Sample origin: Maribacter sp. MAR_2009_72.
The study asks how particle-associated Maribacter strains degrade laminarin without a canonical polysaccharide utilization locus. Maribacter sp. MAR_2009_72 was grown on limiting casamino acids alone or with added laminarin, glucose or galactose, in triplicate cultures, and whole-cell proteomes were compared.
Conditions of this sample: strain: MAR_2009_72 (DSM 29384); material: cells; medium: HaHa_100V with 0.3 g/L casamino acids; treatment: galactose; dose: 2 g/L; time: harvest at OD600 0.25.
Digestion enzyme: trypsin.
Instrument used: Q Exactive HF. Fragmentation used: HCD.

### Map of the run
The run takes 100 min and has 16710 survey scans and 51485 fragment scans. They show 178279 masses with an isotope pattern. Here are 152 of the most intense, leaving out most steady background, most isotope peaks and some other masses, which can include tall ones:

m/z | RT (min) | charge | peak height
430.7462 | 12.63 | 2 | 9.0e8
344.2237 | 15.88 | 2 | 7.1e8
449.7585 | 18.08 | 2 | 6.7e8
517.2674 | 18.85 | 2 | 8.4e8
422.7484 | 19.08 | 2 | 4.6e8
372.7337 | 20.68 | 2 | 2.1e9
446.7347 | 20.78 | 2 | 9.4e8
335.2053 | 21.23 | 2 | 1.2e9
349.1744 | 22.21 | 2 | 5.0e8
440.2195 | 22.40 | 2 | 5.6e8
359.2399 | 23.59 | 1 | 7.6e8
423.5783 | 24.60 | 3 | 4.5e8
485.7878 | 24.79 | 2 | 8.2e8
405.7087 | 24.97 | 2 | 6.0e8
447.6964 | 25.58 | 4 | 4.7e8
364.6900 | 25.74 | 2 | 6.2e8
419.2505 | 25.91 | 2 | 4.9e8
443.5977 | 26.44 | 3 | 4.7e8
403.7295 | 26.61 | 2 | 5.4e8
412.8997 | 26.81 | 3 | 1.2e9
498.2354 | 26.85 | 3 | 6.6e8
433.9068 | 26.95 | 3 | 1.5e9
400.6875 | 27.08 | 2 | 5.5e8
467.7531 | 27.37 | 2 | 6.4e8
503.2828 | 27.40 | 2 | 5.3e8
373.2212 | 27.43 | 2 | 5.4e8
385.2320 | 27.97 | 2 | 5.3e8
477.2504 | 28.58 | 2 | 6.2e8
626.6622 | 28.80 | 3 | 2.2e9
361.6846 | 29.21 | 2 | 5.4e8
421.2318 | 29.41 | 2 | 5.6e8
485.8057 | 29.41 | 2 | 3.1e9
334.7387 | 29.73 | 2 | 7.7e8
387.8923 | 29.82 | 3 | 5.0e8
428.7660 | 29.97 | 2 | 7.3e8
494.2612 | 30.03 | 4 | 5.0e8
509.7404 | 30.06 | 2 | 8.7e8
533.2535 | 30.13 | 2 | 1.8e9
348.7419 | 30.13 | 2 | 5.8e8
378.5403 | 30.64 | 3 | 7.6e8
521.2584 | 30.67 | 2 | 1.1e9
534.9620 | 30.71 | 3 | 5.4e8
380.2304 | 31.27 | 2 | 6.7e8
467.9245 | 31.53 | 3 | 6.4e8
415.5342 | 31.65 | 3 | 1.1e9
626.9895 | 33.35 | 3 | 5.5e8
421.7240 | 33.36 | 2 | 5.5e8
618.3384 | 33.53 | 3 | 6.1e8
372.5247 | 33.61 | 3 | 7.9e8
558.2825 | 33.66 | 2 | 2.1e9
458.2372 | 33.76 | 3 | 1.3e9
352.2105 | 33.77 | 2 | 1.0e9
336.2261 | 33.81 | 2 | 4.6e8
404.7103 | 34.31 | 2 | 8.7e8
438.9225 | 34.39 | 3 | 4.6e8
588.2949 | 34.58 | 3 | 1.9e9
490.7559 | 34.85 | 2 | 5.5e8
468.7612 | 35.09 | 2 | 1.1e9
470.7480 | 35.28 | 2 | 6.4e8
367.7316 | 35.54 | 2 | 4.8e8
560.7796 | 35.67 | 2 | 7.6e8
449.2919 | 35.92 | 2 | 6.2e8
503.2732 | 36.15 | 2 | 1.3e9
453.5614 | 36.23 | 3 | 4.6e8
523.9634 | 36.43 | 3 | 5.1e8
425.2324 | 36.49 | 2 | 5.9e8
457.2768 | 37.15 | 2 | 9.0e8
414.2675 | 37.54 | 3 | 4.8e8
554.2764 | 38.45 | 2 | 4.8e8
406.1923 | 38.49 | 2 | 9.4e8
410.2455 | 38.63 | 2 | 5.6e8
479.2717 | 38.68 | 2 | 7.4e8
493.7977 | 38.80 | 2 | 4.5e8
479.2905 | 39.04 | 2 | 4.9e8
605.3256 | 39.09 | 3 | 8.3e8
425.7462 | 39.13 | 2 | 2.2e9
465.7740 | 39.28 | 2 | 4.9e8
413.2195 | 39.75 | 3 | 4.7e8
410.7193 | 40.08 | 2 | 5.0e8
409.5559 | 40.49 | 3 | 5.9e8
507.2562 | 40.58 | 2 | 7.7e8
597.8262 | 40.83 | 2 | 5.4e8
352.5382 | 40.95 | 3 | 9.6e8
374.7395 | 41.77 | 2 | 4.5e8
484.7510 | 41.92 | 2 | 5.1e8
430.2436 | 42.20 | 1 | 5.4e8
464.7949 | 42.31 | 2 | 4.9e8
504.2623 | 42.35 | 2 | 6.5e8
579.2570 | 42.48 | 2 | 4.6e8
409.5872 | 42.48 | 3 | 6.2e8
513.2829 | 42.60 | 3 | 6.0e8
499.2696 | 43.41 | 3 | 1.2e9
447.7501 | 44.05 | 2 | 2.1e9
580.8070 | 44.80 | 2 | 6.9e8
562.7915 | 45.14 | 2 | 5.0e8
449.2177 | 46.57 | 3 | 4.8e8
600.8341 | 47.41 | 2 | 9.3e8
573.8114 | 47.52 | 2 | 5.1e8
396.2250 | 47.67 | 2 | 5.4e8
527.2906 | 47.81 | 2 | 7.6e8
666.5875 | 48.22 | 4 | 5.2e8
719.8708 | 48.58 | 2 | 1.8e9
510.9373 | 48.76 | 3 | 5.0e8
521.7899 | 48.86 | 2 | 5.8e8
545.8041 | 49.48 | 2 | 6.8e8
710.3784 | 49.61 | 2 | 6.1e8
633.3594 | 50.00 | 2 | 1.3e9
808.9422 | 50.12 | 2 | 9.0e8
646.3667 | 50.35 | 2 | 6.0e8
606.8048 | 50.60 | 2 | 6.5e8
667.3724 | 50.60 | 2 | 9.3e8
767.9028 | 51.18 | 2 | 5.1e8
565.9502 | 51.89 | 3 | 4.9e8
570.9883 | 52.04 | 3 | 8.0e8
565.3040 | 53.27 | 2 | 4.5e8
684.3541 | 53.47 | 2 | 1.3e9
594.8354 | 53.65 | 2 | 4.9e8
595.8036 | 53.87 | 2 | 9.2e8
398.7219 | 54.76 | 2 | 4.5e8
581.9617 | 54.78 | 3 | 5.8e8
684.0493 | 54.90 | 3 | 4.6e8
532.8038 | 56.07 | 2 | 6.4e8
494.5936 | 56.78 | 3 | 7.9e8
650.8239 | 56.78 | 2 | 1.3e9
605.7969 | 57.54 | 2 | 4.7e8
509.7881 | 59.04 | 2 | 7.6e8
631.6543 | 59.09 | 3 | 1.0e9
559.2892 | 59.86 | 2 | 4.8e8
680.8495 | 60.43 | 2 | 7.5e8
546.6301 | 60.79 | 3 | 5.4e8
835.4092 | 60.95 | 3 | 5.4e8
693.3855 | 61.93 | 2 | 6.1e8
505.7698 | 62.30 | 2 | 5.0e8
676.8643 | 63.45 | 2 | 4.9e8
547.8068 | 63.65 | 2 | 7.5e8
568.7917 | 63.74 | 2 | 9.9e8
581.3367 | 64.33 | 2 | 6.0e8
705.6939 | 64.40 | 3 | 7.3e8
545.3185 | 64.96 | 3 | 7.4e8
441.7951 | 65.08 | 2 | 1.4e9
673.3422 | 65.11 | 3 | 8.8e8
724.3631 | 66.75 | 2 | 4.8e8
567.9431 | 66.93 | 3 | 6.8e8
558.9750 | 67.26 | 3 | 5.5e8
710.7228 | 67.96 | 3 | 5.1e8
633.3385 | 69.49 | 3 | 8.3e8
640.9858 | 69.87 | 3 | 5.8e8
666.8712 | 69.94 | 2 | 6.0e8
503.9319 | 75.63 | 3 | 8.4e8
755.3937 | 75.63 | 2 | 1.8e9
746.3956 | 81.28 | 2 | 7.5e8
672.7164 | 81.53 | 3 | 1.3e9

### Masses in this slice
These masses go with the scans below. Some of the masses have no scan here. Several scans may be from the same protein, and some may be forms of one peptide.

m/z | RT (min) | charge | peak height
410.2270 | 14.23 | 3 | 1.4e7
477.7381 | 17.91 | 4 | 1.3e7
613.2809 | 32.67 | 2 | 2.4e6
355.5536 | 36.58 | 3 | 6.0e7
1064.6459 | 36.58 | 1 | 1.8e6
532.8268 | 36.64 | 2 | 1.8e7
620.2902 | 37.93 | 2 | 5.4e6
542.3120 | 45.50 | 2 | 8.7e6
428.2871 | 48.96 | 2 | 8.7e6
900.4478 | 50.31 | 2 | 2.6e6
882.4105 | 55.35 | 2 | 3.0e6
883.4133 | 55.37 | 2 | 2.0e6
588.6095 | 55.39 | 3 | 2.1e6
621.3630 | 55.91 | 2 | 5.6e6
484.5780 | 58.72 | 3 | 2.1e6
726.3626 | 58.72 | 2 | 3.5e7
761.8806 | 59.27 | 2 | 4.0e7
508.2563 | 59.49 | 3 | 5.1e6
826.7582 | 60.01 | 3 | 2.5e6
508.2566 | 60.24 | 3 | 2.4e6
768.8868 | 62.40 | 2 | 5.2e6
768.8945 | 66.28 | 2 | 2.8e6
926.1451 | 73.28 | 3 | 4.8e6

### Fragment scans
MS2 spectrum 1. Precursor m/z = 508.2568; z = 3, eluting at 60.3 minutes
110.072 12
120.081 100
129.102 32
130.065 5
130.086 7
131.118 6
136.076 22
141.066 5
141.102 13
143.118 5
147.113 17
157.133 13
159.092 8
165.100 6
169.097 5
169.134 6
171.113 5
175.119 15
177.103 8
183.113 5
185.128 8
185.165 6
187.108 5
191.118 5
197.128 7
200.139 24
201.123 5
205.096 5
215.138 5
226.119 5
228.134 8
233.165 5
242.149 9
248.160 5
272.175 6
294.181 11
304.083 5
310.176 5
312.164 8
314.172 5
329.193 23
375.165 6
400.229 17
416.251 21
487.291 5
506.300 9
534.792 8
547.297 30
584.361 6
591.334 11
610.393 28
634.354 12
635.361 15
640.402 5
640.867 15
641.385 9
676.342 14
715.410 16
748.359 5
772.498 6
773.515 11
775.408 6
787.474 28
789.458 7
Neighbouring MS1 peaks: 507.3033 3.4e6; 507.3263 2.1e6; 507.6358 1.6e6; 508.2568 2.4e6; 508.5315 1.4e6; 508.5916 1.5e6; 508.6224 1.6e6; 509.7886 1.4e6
Peak identities: y(1) 175.119, y(3) 329.193, y(3)++ 165.100, y(4) 400.229, y(5) 547.297, y(6) 676.342, y(7) 775.408, b(2) 185.128, b(3) 242.149, y(3)-NH3 312.164, a(2) 157.133, internal APG 226.119, imm(F) 120.081
Assignment: LAGFETEVEFAPGR
Confidence: confident, 99%
Likely interfering peptide: KLVLEGFVFAPATK [z=3] - y(1) 147.113, y(2) 248.160, y(4) 416.251, y(6) 634.354, b(6) 640.402, b(7) 787.474

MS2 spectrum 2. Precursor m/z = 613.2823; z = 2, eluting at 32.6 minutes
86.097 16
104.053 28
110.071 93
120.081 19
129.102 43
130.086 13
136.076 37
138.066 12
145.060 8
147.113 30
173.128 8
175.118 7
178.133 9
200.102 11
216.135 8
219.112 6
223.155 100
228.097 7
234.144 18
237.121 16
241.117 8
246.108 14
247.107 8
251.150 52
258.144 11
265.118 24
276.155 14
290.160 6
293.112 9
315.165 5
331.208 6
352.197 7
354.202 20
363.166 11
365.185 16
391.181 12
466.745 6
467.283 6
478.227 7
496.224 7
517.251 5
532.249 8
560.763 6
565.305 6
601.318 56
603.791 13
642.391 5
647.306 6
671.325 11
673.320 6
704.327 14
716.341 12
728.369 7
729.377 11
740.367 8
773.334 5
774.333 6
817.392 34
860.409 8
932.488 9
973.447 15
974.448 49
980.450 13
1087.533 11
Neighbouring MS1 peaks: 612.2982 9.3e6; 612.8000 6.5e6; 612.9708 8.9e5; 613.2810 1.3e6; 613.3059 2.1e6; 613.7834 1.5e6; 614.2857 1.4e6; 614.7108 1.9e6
Peak identities: y(1) 147.113, y(2) 276.155, y(3) 391.181, y(5) 601.318, y(6) 716.341, y(7) 817.392, y(8) 980.450, b(2) 145.060, b(3) 246.108, y(1)-H2O 129.102, y(1)-NH3 130.086, y(2)-H2O 258.144, y(9)-H2O++ 532.249, y(10)-H2O++ 560.763, b(3)-H2O 228.097, imm(L/I) 86.097, imm(Y) 136.076
Assignment: SGTYTDPIDEK
Confidence: confident, 99%
Likely interfering peptide: HITVNYMMSK [z=2] - y(2) 234.144, b(2) 251.150, b(3) 352.197, y(3) 365.185, y(4) 496.224, b(5) 565.305, b(6) 728.369, y(6) 773.334, y(8) 973.447

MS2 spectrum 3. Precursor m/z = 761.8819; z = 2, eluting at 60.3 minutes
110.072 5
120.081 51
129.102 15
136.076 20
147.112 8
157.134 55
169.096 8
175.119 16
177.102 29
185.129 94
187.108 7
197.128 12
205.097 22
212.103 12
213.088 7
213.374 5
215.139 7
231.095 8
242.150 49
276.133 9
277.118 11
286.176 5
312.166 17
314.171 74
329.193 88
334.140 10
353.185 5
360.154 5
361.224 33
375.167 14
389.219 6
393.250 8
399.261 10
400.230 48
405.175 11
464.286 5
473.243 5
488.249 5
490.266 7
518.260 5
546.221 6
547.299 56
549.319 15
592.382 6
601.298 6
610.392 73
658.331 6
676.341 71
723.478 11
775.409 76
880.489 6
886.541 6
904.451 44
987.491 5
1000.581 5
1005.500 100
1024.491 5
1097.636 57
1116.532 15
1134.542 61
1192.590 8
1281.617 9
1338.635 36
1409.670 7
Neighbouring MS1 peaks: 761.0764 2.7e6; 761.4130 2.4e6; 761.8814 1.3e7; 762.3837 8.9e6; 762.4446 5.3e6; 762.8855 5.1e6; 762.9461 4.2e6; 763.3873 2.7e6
Same neutral mass as scan 1, at another charge and at about the same time. The peaks in common include scan 1's b(2), b(3), y(1), y(3), y(4), y(5), y(6) and y(7).
Peak identities: y(1) 175.119, y(3) 329.193, y(4) 400.230, y(5) 547.299, y(6) 676.341, y(7) 775.409, y(8) 904.451, y(9) 1005.500, y(10) 1134.542, y(11) 1281.617, y(12) 1338.635, y(13) 1409.670, b(2) 185.129, b(3) 242.150, b(4) 389.219, b(5) 518.260, y(3)-NH3 312.166, y(6)-H2O 658.331, y(9)-H2O 987.491, y(10)-H2O 1116.532, b(6)-H2O 601.298, a(2) 157.134, a(4) 361.224, a(5) 490.266, internal AP 169.096, internal GF-CO 177.102, internal GF 205.097, internal ET-H2O 213.088, internal ET 231.095, internal AGF 276.133, internal FE 277.118, internal GFE 334.140, internal AGFE 405.175, imm(F) 120.081
Assignment: LAGFETEVEFAPGR
Confidence: confident, 99%
Likely interfering peptide: LAEIPNYLPPVVAK [z=2] - y(1) 147.112, b(3) 314.171, y(6) 610.392, y(7) 723.478, y(8) 886.541, y(9) 1000.581, y(10) 1097.636

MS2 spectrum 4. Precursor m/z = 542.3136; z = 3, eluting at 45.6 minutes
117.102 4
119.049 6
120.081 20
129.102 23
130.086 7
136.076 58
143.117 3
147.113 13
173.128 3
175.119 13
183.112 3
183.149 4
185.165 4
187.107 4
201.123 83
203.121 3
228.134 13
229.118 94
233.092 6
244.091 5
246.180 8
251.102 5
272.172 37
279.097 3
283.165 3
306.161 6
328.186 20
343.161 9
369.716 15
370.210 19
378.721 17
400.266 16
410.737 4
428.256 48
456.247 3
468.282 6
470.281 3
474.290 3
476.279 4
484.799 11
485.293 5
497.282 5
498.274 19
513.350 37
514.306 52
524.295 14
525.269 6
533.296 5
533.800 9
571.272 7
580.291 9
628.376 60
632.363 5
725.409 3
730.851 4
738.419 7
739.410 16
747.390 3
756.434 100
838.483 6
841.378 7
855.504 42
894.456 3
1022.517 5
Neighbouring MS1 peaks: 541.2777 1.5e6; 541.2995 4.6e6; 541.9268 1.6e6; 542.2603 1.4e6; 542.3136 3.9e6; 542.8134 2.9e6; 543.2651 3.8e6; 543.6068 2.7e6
Peak identities: none
Assignment: unassigned

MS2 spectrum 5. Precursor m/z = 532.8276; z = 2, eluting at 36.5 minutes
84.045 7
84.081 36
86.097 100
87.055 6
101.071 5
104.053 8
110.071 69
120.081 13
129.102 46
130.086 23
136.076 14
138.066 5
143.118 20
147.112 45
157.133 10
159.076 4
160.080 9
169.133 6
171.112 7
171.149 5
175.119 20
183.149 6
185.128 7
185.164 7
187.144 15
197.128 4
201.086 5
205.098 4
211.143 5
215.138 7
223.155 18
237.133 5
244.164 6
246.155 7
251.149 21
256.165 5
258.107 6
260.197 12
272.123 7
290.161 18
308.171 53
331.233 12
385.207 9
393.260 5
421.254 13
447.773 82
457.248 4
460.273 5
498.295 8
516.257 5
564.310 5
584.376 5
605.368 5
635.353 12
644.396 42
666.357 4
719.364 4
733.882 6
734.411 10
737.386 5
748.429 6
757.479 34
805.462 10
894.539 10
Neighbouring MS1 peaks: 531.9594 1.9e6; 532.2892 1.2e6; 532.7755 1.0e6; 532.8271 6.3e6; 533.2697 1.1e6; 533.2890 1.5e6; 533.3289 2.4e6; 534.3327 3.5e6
Peak identities: y(1) 147.112, y(2) 260.197, y(3) 331.233, y(4) 460.273, y(6) 644.396, y(7) 757.479, y(8) 894.539, y(8)++ 447.773, b(2) 171.112, b(3) 308.171, b(4) 421.254, b(6) 605.368, b(7) 734.411, b(8) 805.462, y(1)-H2O 129.102, y(1)-NH3 130.086, b(3)-H2O 290.161, a(2) 143.118, a(4) 393.260, internal LA-CO 157.133, internal LA 185.128, internal AE 201.086, internal HI-CO 223.155, internal VH 237.133, internal HI 251.149, internal AEA 272.123, internal LAEA 385.207, imm(E-H2O) 84.045, imm(K-NH3) 84.081, imm(L/I) 86.097, imm(H) 110.071
Assignment: AVHILAEALK
Confidence: confident, 99%

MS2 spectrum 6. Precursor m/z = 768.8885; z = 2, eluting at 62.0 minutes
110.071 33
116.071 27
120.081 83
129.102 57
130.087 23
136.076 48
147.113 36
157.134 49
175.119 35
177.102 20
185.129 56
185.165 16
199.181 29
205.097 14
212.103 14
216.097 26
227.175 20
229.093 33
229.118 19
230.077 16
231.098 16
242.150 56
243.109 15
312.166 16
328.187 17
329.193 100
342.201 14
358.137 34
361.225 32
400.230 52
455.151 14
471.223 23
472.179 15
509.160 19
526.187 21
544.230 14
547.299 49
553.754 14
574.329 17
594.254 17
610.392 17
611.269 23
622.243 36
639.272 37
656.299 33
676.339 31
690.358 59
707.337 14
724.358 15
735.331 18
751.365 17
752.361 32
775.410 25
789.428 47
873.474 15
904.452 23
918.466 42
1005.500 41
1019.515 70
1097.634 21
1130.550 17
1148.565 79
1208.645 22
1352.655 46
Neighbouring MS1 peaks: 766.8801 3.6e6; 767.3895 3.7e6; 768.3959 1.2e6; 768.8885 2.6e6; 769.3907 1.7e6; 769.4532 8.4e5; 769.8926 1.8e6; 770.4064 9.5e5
Compared with scan 3, the neutral mass is about 14.01 Da heavier. Recurring here: scan 3's b(2), b(3), y(1), y(3), y(4) and y(5). Moved by the same mass: that scan's y(6) to 690.358, y(7) to 789.428, y(8) to 918.466, y(9) to 1019.515, y(10) to 1148.565.
Peak identities: y(1) 175.119, y(3) 329.193, y(4) 400.230, y(5) 547.299, y(6) 690.358, y(7) 789.428, y(8) 918.466, y(9) 1019.515, y(10) 1148.565, y(12) 1352.655, b(2) 185.129, b(3) 242.150, y(3)-NH3 312.166, y(10)-H2O 1130.550, a(2) 157.134, internal GF-CO 177.102, internal GF 205.097, internal EV 229.118, internal ET 231.098, imm(F) 120.081
Assignment: LAGFETEVE[+14.0157]FAPGR
Confidence: likely, 75%
Also possible: LAGFETE[+14.0157]VEFAPGR - unlikely, 5%; LAGFE[+14.0157]TEVEFAPGR - unlikely, 5%

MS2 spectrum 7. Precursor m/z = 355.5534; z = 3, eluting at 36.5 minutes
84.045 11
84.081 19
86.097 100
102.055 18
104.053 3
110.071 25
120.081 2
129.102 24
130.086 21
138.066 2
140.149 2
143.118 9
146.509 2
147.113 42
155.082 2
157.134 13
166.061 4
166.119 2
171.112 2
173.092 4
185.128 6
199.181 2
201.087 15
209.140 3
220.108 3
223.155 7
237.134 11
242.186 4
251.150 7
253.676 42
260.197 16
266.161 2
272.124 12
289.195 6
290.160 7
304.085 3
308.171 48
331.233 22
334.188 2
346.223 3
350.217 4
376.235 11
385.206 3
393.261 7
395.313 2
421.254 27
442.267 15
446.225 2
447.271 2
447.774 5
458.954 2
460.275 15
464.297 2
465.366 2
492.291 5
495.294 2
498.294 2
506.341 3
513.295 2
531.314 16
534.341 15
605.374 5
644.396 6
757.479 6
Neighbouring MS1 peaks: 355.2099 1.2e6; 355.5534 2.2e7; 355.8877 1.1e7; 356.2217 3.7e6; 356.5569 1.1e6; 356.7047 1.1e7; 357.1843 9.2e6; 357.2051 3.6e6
Same neutral mass as scan 5, in a different charge state and at about the same time. Shared peaks include scan 5's b(6), y(1), y(2), y(3), y(4), y(6), y(7) and y(8)++.
Peak identities: y(1) 147.113, y(2) 260.197, y(3) 331.233, y(3)++ 166.119, y(4) 460.275, y(5) 531.314, y(5)++ 266.161, y(6) 644.396, y(7) 757.479, y(8)++ 447.774, b(2) 171.112, b(3) 308.171, b(4) 421.254, b(5) 534.341, b(6) 605.374, y(1)-H2O 129.102, y(1)-NH3 130.086, y(2)-H2O 242.186, y(4)-H2O 442.267, y(5)-H2O 513.295, b(3)-H2O 290.160, a(2) 143.118, a(4) 393.261, a(5) 506.341, internal LA-CO 157.134, internal AE-CO 173.092, internal LA 185.128, internal AE 201.087, internal VH-CO 209.140, internal HI-CO 223.155, internal VH 237.134, internal HI 251.150, internal AEA 272.124, internal VHI 350.217, internal LAEA 385.206, imm(E-H2O) 84.045, imm(K-NH3) 84.081, imm(L/I) 86.097, imm(E) 102.055, imm(H) 110.071
Assignment: AVHILAEALK
Confidence: confident, 99%

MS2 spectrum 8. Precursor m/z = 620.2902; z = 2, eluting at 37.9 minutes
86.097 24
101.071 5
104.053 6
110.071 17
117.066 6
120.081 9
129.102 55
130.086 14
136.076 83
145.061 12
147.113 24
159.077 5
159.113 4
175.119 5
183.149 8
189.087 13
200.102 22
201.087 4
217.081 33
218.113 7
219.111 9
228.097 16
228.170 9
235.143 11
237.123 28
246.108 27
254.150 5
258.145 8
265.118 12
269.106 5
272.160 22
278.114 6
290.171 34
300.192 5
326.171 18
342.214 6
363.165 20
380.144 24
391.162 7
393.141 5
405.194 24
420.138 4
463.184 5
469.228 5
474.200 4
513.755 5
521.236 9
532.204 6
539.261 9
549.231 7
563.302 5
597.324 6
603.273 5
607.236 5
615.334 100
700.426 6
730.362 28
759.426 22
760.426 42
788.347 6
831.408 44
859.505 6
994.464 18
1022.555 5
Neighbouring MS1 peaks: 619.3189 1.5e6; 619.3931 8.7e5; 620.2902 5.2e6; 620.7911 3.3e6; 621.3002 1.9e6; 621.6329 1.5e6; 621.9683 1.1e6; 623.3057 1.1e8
Relative to scan 2, the neutral mass is about 14.02 Da heavier. Shared peaks include that scan's b(2), b(3) and y(1). Moved by the same mass: scan 2's y(2) to 290.171, y(3) to 405.194, y(5) to 615.334, y(6) to 730.362, y(7) to 831.408.
Peak identities: y(1) 147.113, y(2) 290.171, y(3) 405.194, y(5) 615.334, y(6) 730.362, y(7) 831.408, y(8) 994.464, b(2) 145.061, b(3) 246.108, y(1)-H2O 129.102, y(1)-NH3 130.086, y(2)-H2O 272.160, y(5)-H2O 597.324, y(9)-H2O++ 539.261, b(3)-H2O 228.097, b(4)-H2O 391.162, b(6)-H2O 607.236, a(2) 117.066, a(3) 218.113, internal GT 159.077, internal TD-CO 189.087, internal TD 217.081, internal TY-CO 237.123, internal TY 265.118, internal DPI 326.171, internal YTD 380.144, internal PIDE[+14.0157] 469.228, imm(L/I) 86.097, imm(Y) 136.076
Assignment: SGTYTDPIDE[+14.0157]K
Confidence: probable, 90%

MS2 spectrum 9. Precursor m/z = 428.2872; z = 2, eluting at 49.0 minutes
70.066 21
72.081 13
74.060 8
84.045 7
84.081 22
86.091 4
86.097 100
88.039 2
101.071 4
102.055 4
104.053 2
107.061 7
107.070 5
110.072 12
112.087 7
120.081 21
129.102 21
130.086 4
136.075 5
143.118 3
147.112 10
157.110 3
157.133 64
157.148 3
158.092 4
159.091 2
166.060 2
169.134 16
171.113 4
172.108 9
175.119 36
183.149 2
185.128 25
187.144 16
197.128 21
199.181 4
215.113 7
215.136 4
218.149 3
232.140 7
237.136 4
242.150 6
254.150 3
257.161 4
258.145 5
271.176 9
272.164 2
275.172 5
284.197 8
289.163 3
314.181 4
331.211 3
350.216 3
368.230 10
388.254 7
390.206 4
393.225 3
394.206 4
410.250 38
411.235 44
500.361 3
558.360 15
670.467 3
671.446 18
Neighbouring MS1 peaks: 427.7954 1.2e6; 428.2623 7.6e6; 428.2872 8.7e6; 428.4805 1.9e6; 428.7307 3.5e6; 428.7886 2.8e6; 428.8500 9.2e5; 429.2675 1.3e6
Peak identities: y(1) 147.112, y(2) 275.172, y(3) 388.254, y(5) 558.360, y(6) 671.446, b(2) 185.128, y(1)-H2O 129.102, y(1)-NH3 130.086, y(2)-H2O 257.161, y(2)-NH3 258.145, a(2) 157.133, internal ILG 284.197, imm(Q-NH3) 84.045, imm(K-NH3) 84.081, imm(L/I) 86.097, imm(Q) 101.071
Assignment: AILGILQK
Confidence: likely, 80%

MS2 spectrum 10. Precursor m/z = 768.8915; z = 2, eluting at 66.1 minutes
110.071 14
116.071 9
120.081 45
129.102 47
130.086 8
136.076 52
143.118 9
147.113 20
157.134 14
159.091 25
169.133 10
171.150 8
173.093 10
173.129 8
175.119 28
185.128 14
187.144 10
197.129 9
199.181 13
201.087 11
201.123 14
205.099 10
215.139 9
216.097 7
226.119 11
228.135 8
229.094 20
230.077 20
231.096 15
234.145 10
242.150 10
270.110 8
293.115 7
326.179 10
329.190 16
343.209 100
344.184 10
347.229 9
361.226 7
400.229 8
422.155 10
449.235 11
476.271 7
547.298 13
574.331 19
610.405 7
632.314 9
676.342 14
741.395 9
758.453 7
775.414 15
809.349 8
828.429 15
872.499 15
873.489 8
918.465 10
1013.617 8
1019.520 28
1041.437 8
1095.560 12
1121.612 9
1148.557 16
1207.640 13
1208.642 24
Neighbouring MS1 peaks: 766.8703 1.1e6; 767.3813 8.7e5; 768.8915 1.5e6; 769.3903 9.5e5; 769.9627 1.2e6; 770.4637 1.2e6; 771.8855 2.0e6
Against scan 3, the neutral mass is about 14.02 Da heavier. The peaks in common include that scan's b(2), b(3), y(1), y(3), y(4), y(5), y(6) and y(7). Shifted by that mass: scan 3's y(8) to 918.465, y(9) to 1019.520, y(10) to 1148.557.
Peak identities: y(1) 175.119, y(3) 329.190, y(4) 400.229, y(5) 547.298, y(6) 676.342, y(7) 775.414, y(8) 918.465, y(9) 1019.520, y(10) 1148.557, b(2) 185.128, b(3) 242.150, a(2) 157.134, internal APG 226.119, internal TE[+14.0157]V 344.184, imm(F) 120.081
Assignment: LAGFETE[+14.0157]VEFAPGR
Confidence: probable, 90%

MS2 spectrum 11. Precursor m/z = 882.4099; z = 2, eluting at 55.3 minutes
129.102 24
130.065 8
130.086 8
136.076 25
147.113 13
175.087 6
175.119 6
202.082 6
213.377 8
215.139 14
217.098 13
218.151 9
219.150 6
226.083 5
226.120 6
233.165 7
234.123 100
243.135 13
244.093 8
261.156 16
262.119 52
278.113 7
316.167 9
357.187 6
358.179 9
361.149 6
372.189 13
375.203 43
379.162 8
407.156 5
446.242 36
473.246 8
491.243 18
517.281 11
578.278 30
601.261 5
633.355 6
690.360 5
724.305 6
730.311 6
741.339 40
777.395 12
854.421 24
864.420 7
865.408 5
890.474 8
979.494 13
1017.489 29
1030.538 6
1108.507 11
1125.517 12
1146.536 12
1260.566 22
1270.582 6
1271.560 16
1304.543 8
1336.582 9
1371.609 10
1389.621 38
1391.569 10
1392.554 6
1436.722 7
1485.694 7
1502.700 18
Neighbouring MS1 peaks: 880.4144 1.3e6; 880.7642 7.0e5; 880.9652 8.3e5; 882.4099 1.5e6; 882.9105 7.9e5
Peak identities: y(1) 147.113, y(2) 261.156, y(4) 491.243, y(5) 578.278, y(6) 741.339, y(7) 854.421, y(8) 1017.489, y(9) 1146.536, y(10) 1260.566, y(11) 1389.621, y(12) 1502.700, b(2) 262.119, b(3) 375.203, y(1)-H2O 129.102, y(1)-NH3 130.086, y(3)-H2O 372.189, y(6)-NH3 724.305, y(11)-H2O 1371.609, y(12)-NH3 1485.694, b(3)-H2O 357.187, b(3)-NH3 358.179, b(5)-NH3 601.261, b(6)-NH3 730.311, a(2) 234.123, internal IE-CO 215.139, internal EN-H2O 226.083, internal IE 243.135, internal EN 244.093, internal NEY 407.156, imm(Y) 136.076
Assignment: NFIENEYLYSTENK
Confidence: confident, 99%

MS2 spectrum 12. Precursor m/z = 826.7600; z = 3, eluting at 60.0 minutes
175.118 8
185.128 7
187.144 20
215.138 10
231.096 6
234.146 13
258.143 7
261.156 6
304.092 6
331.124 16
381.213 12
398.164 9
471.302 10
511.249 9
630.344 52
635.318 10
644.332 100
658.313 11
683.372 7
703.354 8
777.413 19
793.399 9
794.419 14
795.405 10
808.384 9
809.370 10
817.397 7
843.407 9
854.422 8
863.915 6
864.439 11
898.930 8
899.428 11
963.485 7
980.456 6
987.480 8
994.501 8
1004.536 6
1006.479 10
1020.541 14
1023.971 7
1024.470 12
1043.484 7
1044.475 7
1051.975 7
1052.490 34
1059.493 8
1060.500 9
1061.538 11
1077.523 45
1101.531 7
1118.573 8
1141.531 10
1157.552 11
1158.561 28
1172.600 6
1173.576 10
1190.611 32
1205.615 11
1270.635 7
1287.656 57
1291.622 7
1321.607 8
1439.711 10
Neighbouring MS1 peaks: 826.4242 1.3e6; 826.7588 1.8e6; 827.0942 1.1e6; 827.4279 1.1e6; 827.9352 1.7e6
Peak identities: none
Assignment: no confident match

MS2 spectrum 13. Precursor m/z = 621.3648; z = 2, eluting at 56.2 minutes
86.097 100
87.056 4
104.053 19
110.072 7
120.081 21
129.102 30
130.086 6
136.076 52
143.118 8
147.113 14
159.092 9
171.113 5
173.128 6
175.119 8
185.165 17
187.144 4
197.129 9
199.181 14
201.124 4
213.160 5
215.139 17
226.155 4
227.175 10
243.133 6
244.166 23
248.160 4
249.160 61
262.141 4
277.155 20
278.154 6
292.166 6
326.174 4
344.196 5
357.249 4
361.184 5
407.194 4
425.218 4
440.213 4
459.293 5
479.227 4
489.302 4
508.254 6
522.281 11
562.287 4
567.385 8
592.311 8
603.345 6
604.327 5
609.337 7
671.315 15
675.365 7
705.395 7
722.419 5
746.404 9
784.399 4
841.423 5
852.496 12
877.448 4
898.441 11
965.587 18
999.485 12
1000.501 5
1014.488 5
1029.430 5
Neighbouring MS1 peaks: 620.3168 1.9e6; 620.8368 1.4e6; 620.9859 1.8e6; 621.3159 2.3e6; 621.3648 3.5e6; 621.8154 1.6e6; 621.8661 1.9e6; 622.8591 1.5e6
Peak identities: y(1) 147.113, y(2) 244.166, y(3) 357.249, y(5) 567.385, y(8) 852.496, y(9) 965.587, b(2) 277.155, y(1)-H2O 129.102, y(1)-NH3 130.086, y(2)-H2O 226.155, a(2) 249.160, internal LG-CO 143.118, internal LG 171.113, internal IL-CO 199.181, internal IL 227.175, imm(L/I) 86.097, imm(N) 87.056, imm(Y) 136.076
Assignment: YILGNNPLLPK
Confidence: confident, 99%
Source protein: Ergothioneine biosynthesis protein EgtB (SAMN05192545_0265, A0ABY0U006, Maribacter dokdonensis)
Likely interfering peptide: ELTGGIYFGER [z=2] - y(1) 175.119, b(2) 243.133, y(3) 361.184, y(4) 508.254, y(5) 671.315, y(6) 784.399, y(7) 841.423, y(8) 898.441, y(9) 999.485

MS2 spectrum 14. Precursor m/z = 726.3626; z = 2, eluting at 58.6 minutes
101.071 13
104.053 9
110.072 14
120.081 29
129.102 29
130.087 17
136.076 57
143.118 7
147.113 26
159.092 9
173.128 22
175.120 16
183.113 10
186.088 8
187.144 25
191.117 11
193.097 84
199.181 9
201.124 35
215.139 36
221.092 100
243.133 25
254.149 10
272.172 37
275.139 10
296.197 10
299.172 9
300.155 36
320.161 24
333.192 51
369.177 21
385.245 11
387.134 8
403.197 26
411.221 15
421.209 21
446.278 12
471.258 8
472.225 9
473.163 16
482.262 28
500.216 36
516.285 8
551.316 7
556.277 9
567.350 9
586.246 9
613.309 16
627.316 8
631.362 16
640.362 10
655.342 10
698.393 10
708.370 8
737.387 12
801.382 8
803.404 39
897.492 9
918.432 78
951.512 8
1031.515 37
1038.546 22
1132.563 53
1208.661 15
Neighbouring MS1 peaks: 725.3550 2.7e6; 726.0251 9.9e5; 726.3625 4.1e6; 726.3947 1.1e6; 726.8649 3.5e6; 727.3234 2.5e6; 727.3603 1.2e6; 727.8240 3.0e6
Peak identities: y(1) 147.113, y(2) 333.192, y(3) 446.278, y(5) 631.362, y(7) 803.404, y(8) 918.432, y(9) 1031.515, y(10) 1132.563, b(2) 221.092, b(3) 320.161, b(4) 421.209, y(1)-H2O 129.102, y(1)-NH3 130.087, b(4)-H2O 403.197, b(5)-H2O 516.285, a(2) 193.097, internal VT-CO 173.128, internal VT-H2O 183.113, internal NA 186.088, internal TL-CO 187.144, internal VT 201.124, internal TL 215.139, internal NAI 299.172, imm(Y) 136.076, imm(W) 159.092
Assignment: GYVTLDGDNAIWK
Confidence: confident, 99%
Likely interfering peptide: IEGISTIADVYAAK [z=2] - b(2) 243.133, b(3) 300.155, y(5) 551.316, y(7) 737.387, y(9) 951.512, y(10) 1038.546

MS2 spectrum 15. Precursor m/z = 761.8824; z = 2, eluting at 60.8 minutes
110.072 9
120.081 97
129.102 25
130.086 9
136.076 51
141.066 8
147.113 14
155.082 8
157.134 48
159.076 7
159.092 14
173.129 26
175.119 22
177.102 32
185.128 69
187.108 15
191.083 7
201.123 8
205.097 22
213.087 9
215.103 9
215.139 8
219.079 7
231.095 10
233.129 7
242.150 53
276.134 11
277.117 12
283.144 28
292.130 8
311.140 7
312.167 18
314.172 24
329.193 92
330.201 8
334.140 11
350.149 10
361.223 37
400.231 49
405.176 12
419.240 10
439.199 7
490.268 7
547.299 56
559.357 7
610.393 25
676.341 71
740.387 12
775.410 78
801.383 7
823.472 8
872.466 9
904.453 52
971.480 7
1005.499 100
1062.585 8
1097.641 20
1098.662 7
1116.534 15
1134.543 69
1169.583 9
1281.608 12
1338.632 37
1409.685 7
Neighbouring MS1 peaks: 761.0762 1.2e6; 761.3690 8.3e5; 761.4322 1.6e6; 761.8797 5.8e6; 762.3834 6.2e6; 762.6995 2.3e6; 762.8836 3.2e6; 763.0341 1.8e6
Same precursor as scan 3. Shared peaks include scan 3's y(5), y(6), y(7), y(8), y(9), y(10), y(11) and y(12).
Peak identities: y(1) 175.119, y(3) 329.193, y(4) 400.231, y(5) 547.299, y(6) 676.341, y(7) 775.410, y(8) 904.453, y(9) 1005.499, y(10) 1134.543, y(11) 1281.608, y(12) 1338.632, b(2) 185.128, b(3) 242.150, y(3)-NH3 312.167, y(10)-H2O 1116.534, a(2) 157.134, internal PG 155.082, internal GF-CO 177.102, internal GF 205.097, internal AGF 276.134, internal FE 277.117, internal GFE 334.140, internal AGFE 405.176, imm(F) 120.081
Assignment: LAGFETEVEFAPGR
Confidence: confident, 99%

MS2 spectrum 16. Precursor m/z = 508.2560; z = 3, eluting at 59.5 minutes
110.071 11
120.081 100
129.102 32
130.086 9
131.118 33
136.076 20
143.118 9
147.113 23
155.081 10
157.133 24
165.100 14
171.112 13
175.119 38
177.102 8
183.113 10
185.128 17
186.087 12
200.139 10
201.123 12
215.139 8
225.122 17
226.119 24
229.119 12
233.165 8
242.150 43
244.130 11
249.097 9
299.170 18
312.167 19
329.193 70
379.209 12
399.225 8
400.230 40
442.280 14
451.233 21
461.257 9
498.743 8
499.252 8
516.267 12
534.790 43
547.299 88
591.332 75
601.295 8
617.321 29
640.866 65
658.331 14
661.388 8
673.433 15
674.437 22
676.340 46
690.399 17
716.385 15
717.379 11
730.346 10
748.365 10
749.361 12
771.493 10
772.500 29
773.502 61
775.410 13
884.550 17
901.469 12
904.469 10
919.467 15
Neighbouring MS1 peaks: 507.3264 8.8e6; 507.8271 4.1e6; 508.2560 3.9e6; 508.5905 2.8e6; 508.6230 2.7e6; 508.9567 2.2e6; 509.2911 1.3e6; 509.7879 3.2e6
The same precursor as scan 1. Shared peaks include scan 1's b(3), y(1), y(3), y(3)++, y(4), y(5), y(6) and y(7).
Peak identities: y(1) 175.119, y(3) 329.193, y(3)++ 165.100, y(4) 400.230, y(5) 547.299, y(6) 676.340, y(7) 775.410, b(2) 185.128, b(3) 242.150, y(3)-NH3 312.167, y(6)-H2O 658.331, b(6)-H2O 601.295, b(7)-H2O 730.346, a(2) 157.133, internal PG 155.081, internal EV-CO 201.123, internal APG 226.119, internal EV 229.119, imm(F) 120.081
Assignment: LAGFETEVEFAPGR
Confidence: confident, 99%

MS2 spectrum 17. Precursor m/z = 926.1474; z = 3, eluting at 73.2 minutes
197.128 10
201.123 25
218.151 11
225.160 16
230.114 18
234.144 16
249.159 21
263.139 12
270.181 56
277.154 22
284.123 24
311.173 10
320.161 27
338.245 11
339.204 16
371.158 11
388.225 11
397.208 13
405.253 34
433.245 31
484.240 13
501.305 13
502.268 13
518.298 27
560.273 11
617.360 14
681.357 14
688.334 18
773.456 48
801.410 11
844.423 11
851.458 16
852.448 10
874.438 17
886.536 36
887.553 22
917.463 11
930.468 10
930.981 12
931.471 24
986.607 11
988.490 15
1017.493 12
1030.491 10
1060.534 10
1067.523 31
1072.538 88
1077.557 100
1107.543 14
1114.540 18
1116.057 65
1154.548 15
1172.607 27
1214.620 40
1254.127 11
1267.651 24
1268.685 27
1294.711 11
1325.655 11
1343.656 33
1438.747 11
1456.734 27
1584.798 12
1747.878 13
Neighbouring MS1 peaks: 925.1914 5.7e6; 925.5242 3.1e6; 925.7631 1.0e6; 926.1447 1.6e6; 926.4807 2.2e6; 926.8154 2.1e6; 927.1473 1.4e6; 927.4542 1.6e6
Peak identities: y(2) 234.144, y(5) 518.298, y(6) 681.357, y(8) 851.458, y(10) 1077.557, y(11) 1214.620, y(12) 1343.656, y(13) 1456.734, y(14) 1584.798, y(15) 1747.878, y(15)++ 874.438, y(16)++ 930.981, y(17)++ 988.490, y(19)++ 1072.538, y(20)++ 1116.057, y(21)++ 1172.607, y(22)++ 1254.127, b(3) 270.181, b(4) 433.245, y(10)-NH3 1060.534, y(12)-H2O 1325.655, y(13)-H2O 1438.747, y(20)-NH3++ 1107.543, a(4) 405.253, internal LS 201.123, internal YL-CO 249.159, internal VY 263.139, internal YL 277.154, internal PAD 284.123, internal GVY 320.161, internal SPAD 371.158, internal PADL 397.208, internal PADLY 560.273, internal PADLYQ 688.334
Assignment: LGVYLSPADLYQIEHPEGLYGNLSK
Confidence: confident, 99%

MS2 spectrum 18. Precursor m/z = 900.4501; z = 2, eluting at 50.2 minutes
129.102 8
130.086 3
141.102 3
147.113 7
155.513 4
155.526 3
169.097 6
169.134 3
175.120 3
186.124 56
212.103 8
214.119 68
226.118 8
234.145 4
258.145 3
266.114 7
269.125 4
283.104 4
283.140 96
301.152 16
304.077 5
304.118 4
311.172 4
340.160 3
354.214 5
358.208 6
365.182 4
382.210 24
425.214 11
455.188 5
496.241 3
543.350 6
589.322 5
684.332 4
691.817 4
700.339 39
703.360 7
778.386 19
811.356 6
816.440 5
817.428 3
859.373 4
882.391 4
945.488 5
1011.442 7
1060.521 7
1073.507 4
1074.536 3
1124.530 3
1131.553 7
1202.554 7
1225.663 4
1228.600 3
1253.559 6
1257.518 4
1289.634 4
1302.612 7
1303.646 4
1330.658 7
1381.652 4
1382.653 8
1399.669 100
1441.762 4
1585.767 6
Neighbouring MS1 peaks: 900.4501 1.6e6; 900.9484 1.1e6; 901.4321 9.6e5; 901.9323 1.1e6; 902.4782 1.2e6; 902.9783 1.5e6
Peak identities: y(1) 147.113, y(2) 234.145, y(4) 496.241, y(7) 859.373, y(9) 1073.507, y(10) 1202.554, y(11) 1330.658, y(13)++ 778.386, y(1)-H2O 129.102, y(1)-NH3 130.086
Assignment: LMPQKETITFDDFSK
Confidence: probable, 90%

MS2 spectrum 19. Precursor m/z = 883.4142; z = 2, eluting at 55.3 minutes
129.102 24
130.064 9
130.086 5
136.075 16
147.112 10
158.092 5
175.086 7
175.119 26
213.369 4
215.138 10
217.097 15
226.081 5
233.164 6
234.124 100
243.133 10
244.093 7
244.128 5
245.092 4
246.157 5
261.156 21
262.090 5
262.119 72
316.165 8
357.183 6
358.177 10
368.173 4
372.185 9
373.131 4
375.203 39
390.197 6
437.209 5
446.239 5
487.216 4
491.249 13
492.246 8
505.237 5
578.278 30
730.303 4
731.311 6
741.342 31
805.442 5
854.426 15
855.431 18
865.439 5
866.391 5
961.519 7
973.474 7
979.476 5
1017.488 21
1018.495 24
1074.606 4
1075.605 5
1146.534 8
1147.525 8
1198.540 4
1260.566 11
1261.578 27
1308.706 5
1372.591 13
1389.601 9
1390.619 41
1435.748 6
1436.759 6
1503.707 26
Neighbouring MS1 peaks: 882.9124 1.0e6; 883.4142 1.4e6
Peak identities: y(1) 147.112, y(2) 261.156, y(3) 390.197, y(4) 491.249, y(5) 578.278, y(6) 741.342, y(7) 854.426, y(8) 1017.488, y(9) 1146.534, y(10) 1260.566, y(11) 1389.601, b(2) 262.119, b(3) 375.203, y(1)-H2O 129.102, y(1)-NH3 130.086, y(2)-NH3 244.128, y(3)-H2O 372.185, y(11)-NH3 1372.591, b(2)-NH3 245.092, b(3)-NH3 358.177, b(4)-NH3 487.216, b(6)-NH3 730.303, a(2) 234.124, internal IE-CO 215.138, internal EN-H2O 226.081, internal IE 243.133, internal EN 244.093, imm(Y) 136.075, b(6)-NH3 isotope 731.311, y(7) isotope 855.431, y(8) isotope 1018.495, y(10) isotope 1261.578
Assignment: NFIENEYLYSTENK at M+2
Confidence: probable, 90%
Also possible: NFIEN[+0.9840]EYLYSTENK at M+1 - unlikely, 10%

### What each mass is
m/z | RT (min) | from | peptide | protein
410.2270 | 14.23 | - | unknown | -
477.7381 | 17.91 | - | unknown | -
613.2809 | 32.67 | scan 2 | SGTYTDPIDEK | -
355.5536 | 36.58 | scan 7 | AVHILAEALK | -
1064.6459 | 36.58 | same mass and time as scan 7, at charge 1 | AVHILAEALK | -
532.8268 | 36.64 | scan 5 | AVHILAEALK | -
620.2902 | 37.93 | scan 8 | SGTYTDPIDE[+14.0157]K | -
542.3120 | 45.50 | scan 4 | unknown | -
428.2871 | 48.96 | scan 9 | AILGILQK (uncertain) | -
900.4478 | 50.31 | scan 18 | LMPQKETITFDDFSK | -
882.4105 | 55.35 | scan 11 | NFIENEYLYSTENK | -
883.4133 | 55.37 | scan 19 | NFIENEYLYSTENK at M+2 | -
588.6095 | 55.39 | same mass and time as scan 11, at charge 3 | NFIENEYLYSTENK | -
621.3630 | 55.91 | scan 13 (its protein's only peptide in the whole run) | YILGNNPLLPK | Ergothioneine biosynthesis protein EgtB (A0ABY0U006) (rests on one peptide)
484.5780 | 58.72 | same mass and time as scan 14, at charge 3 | GYVTLDGDNAIWK | -
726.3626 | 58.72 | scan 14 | GYVTLDGDNAIWK | -
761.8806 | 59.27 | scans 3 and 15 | LAGFETEVEFAPGR | -
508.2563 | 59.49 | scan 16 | LAGFETEVEFAPGR | -
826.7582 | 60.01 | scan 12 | unknown | -
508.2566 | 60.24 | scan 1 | LAGFETEVEFAPGR | -
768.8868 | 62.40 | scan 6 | LAGFETEVE[+14.0157]FAPGR (site uncertain) | -
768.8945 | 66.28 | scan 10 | LAGFETE[+14.0157]VEFAPGR | -
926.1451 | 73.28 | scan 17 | LGVYLSPADLYQIEHPEGLYGNLSK | -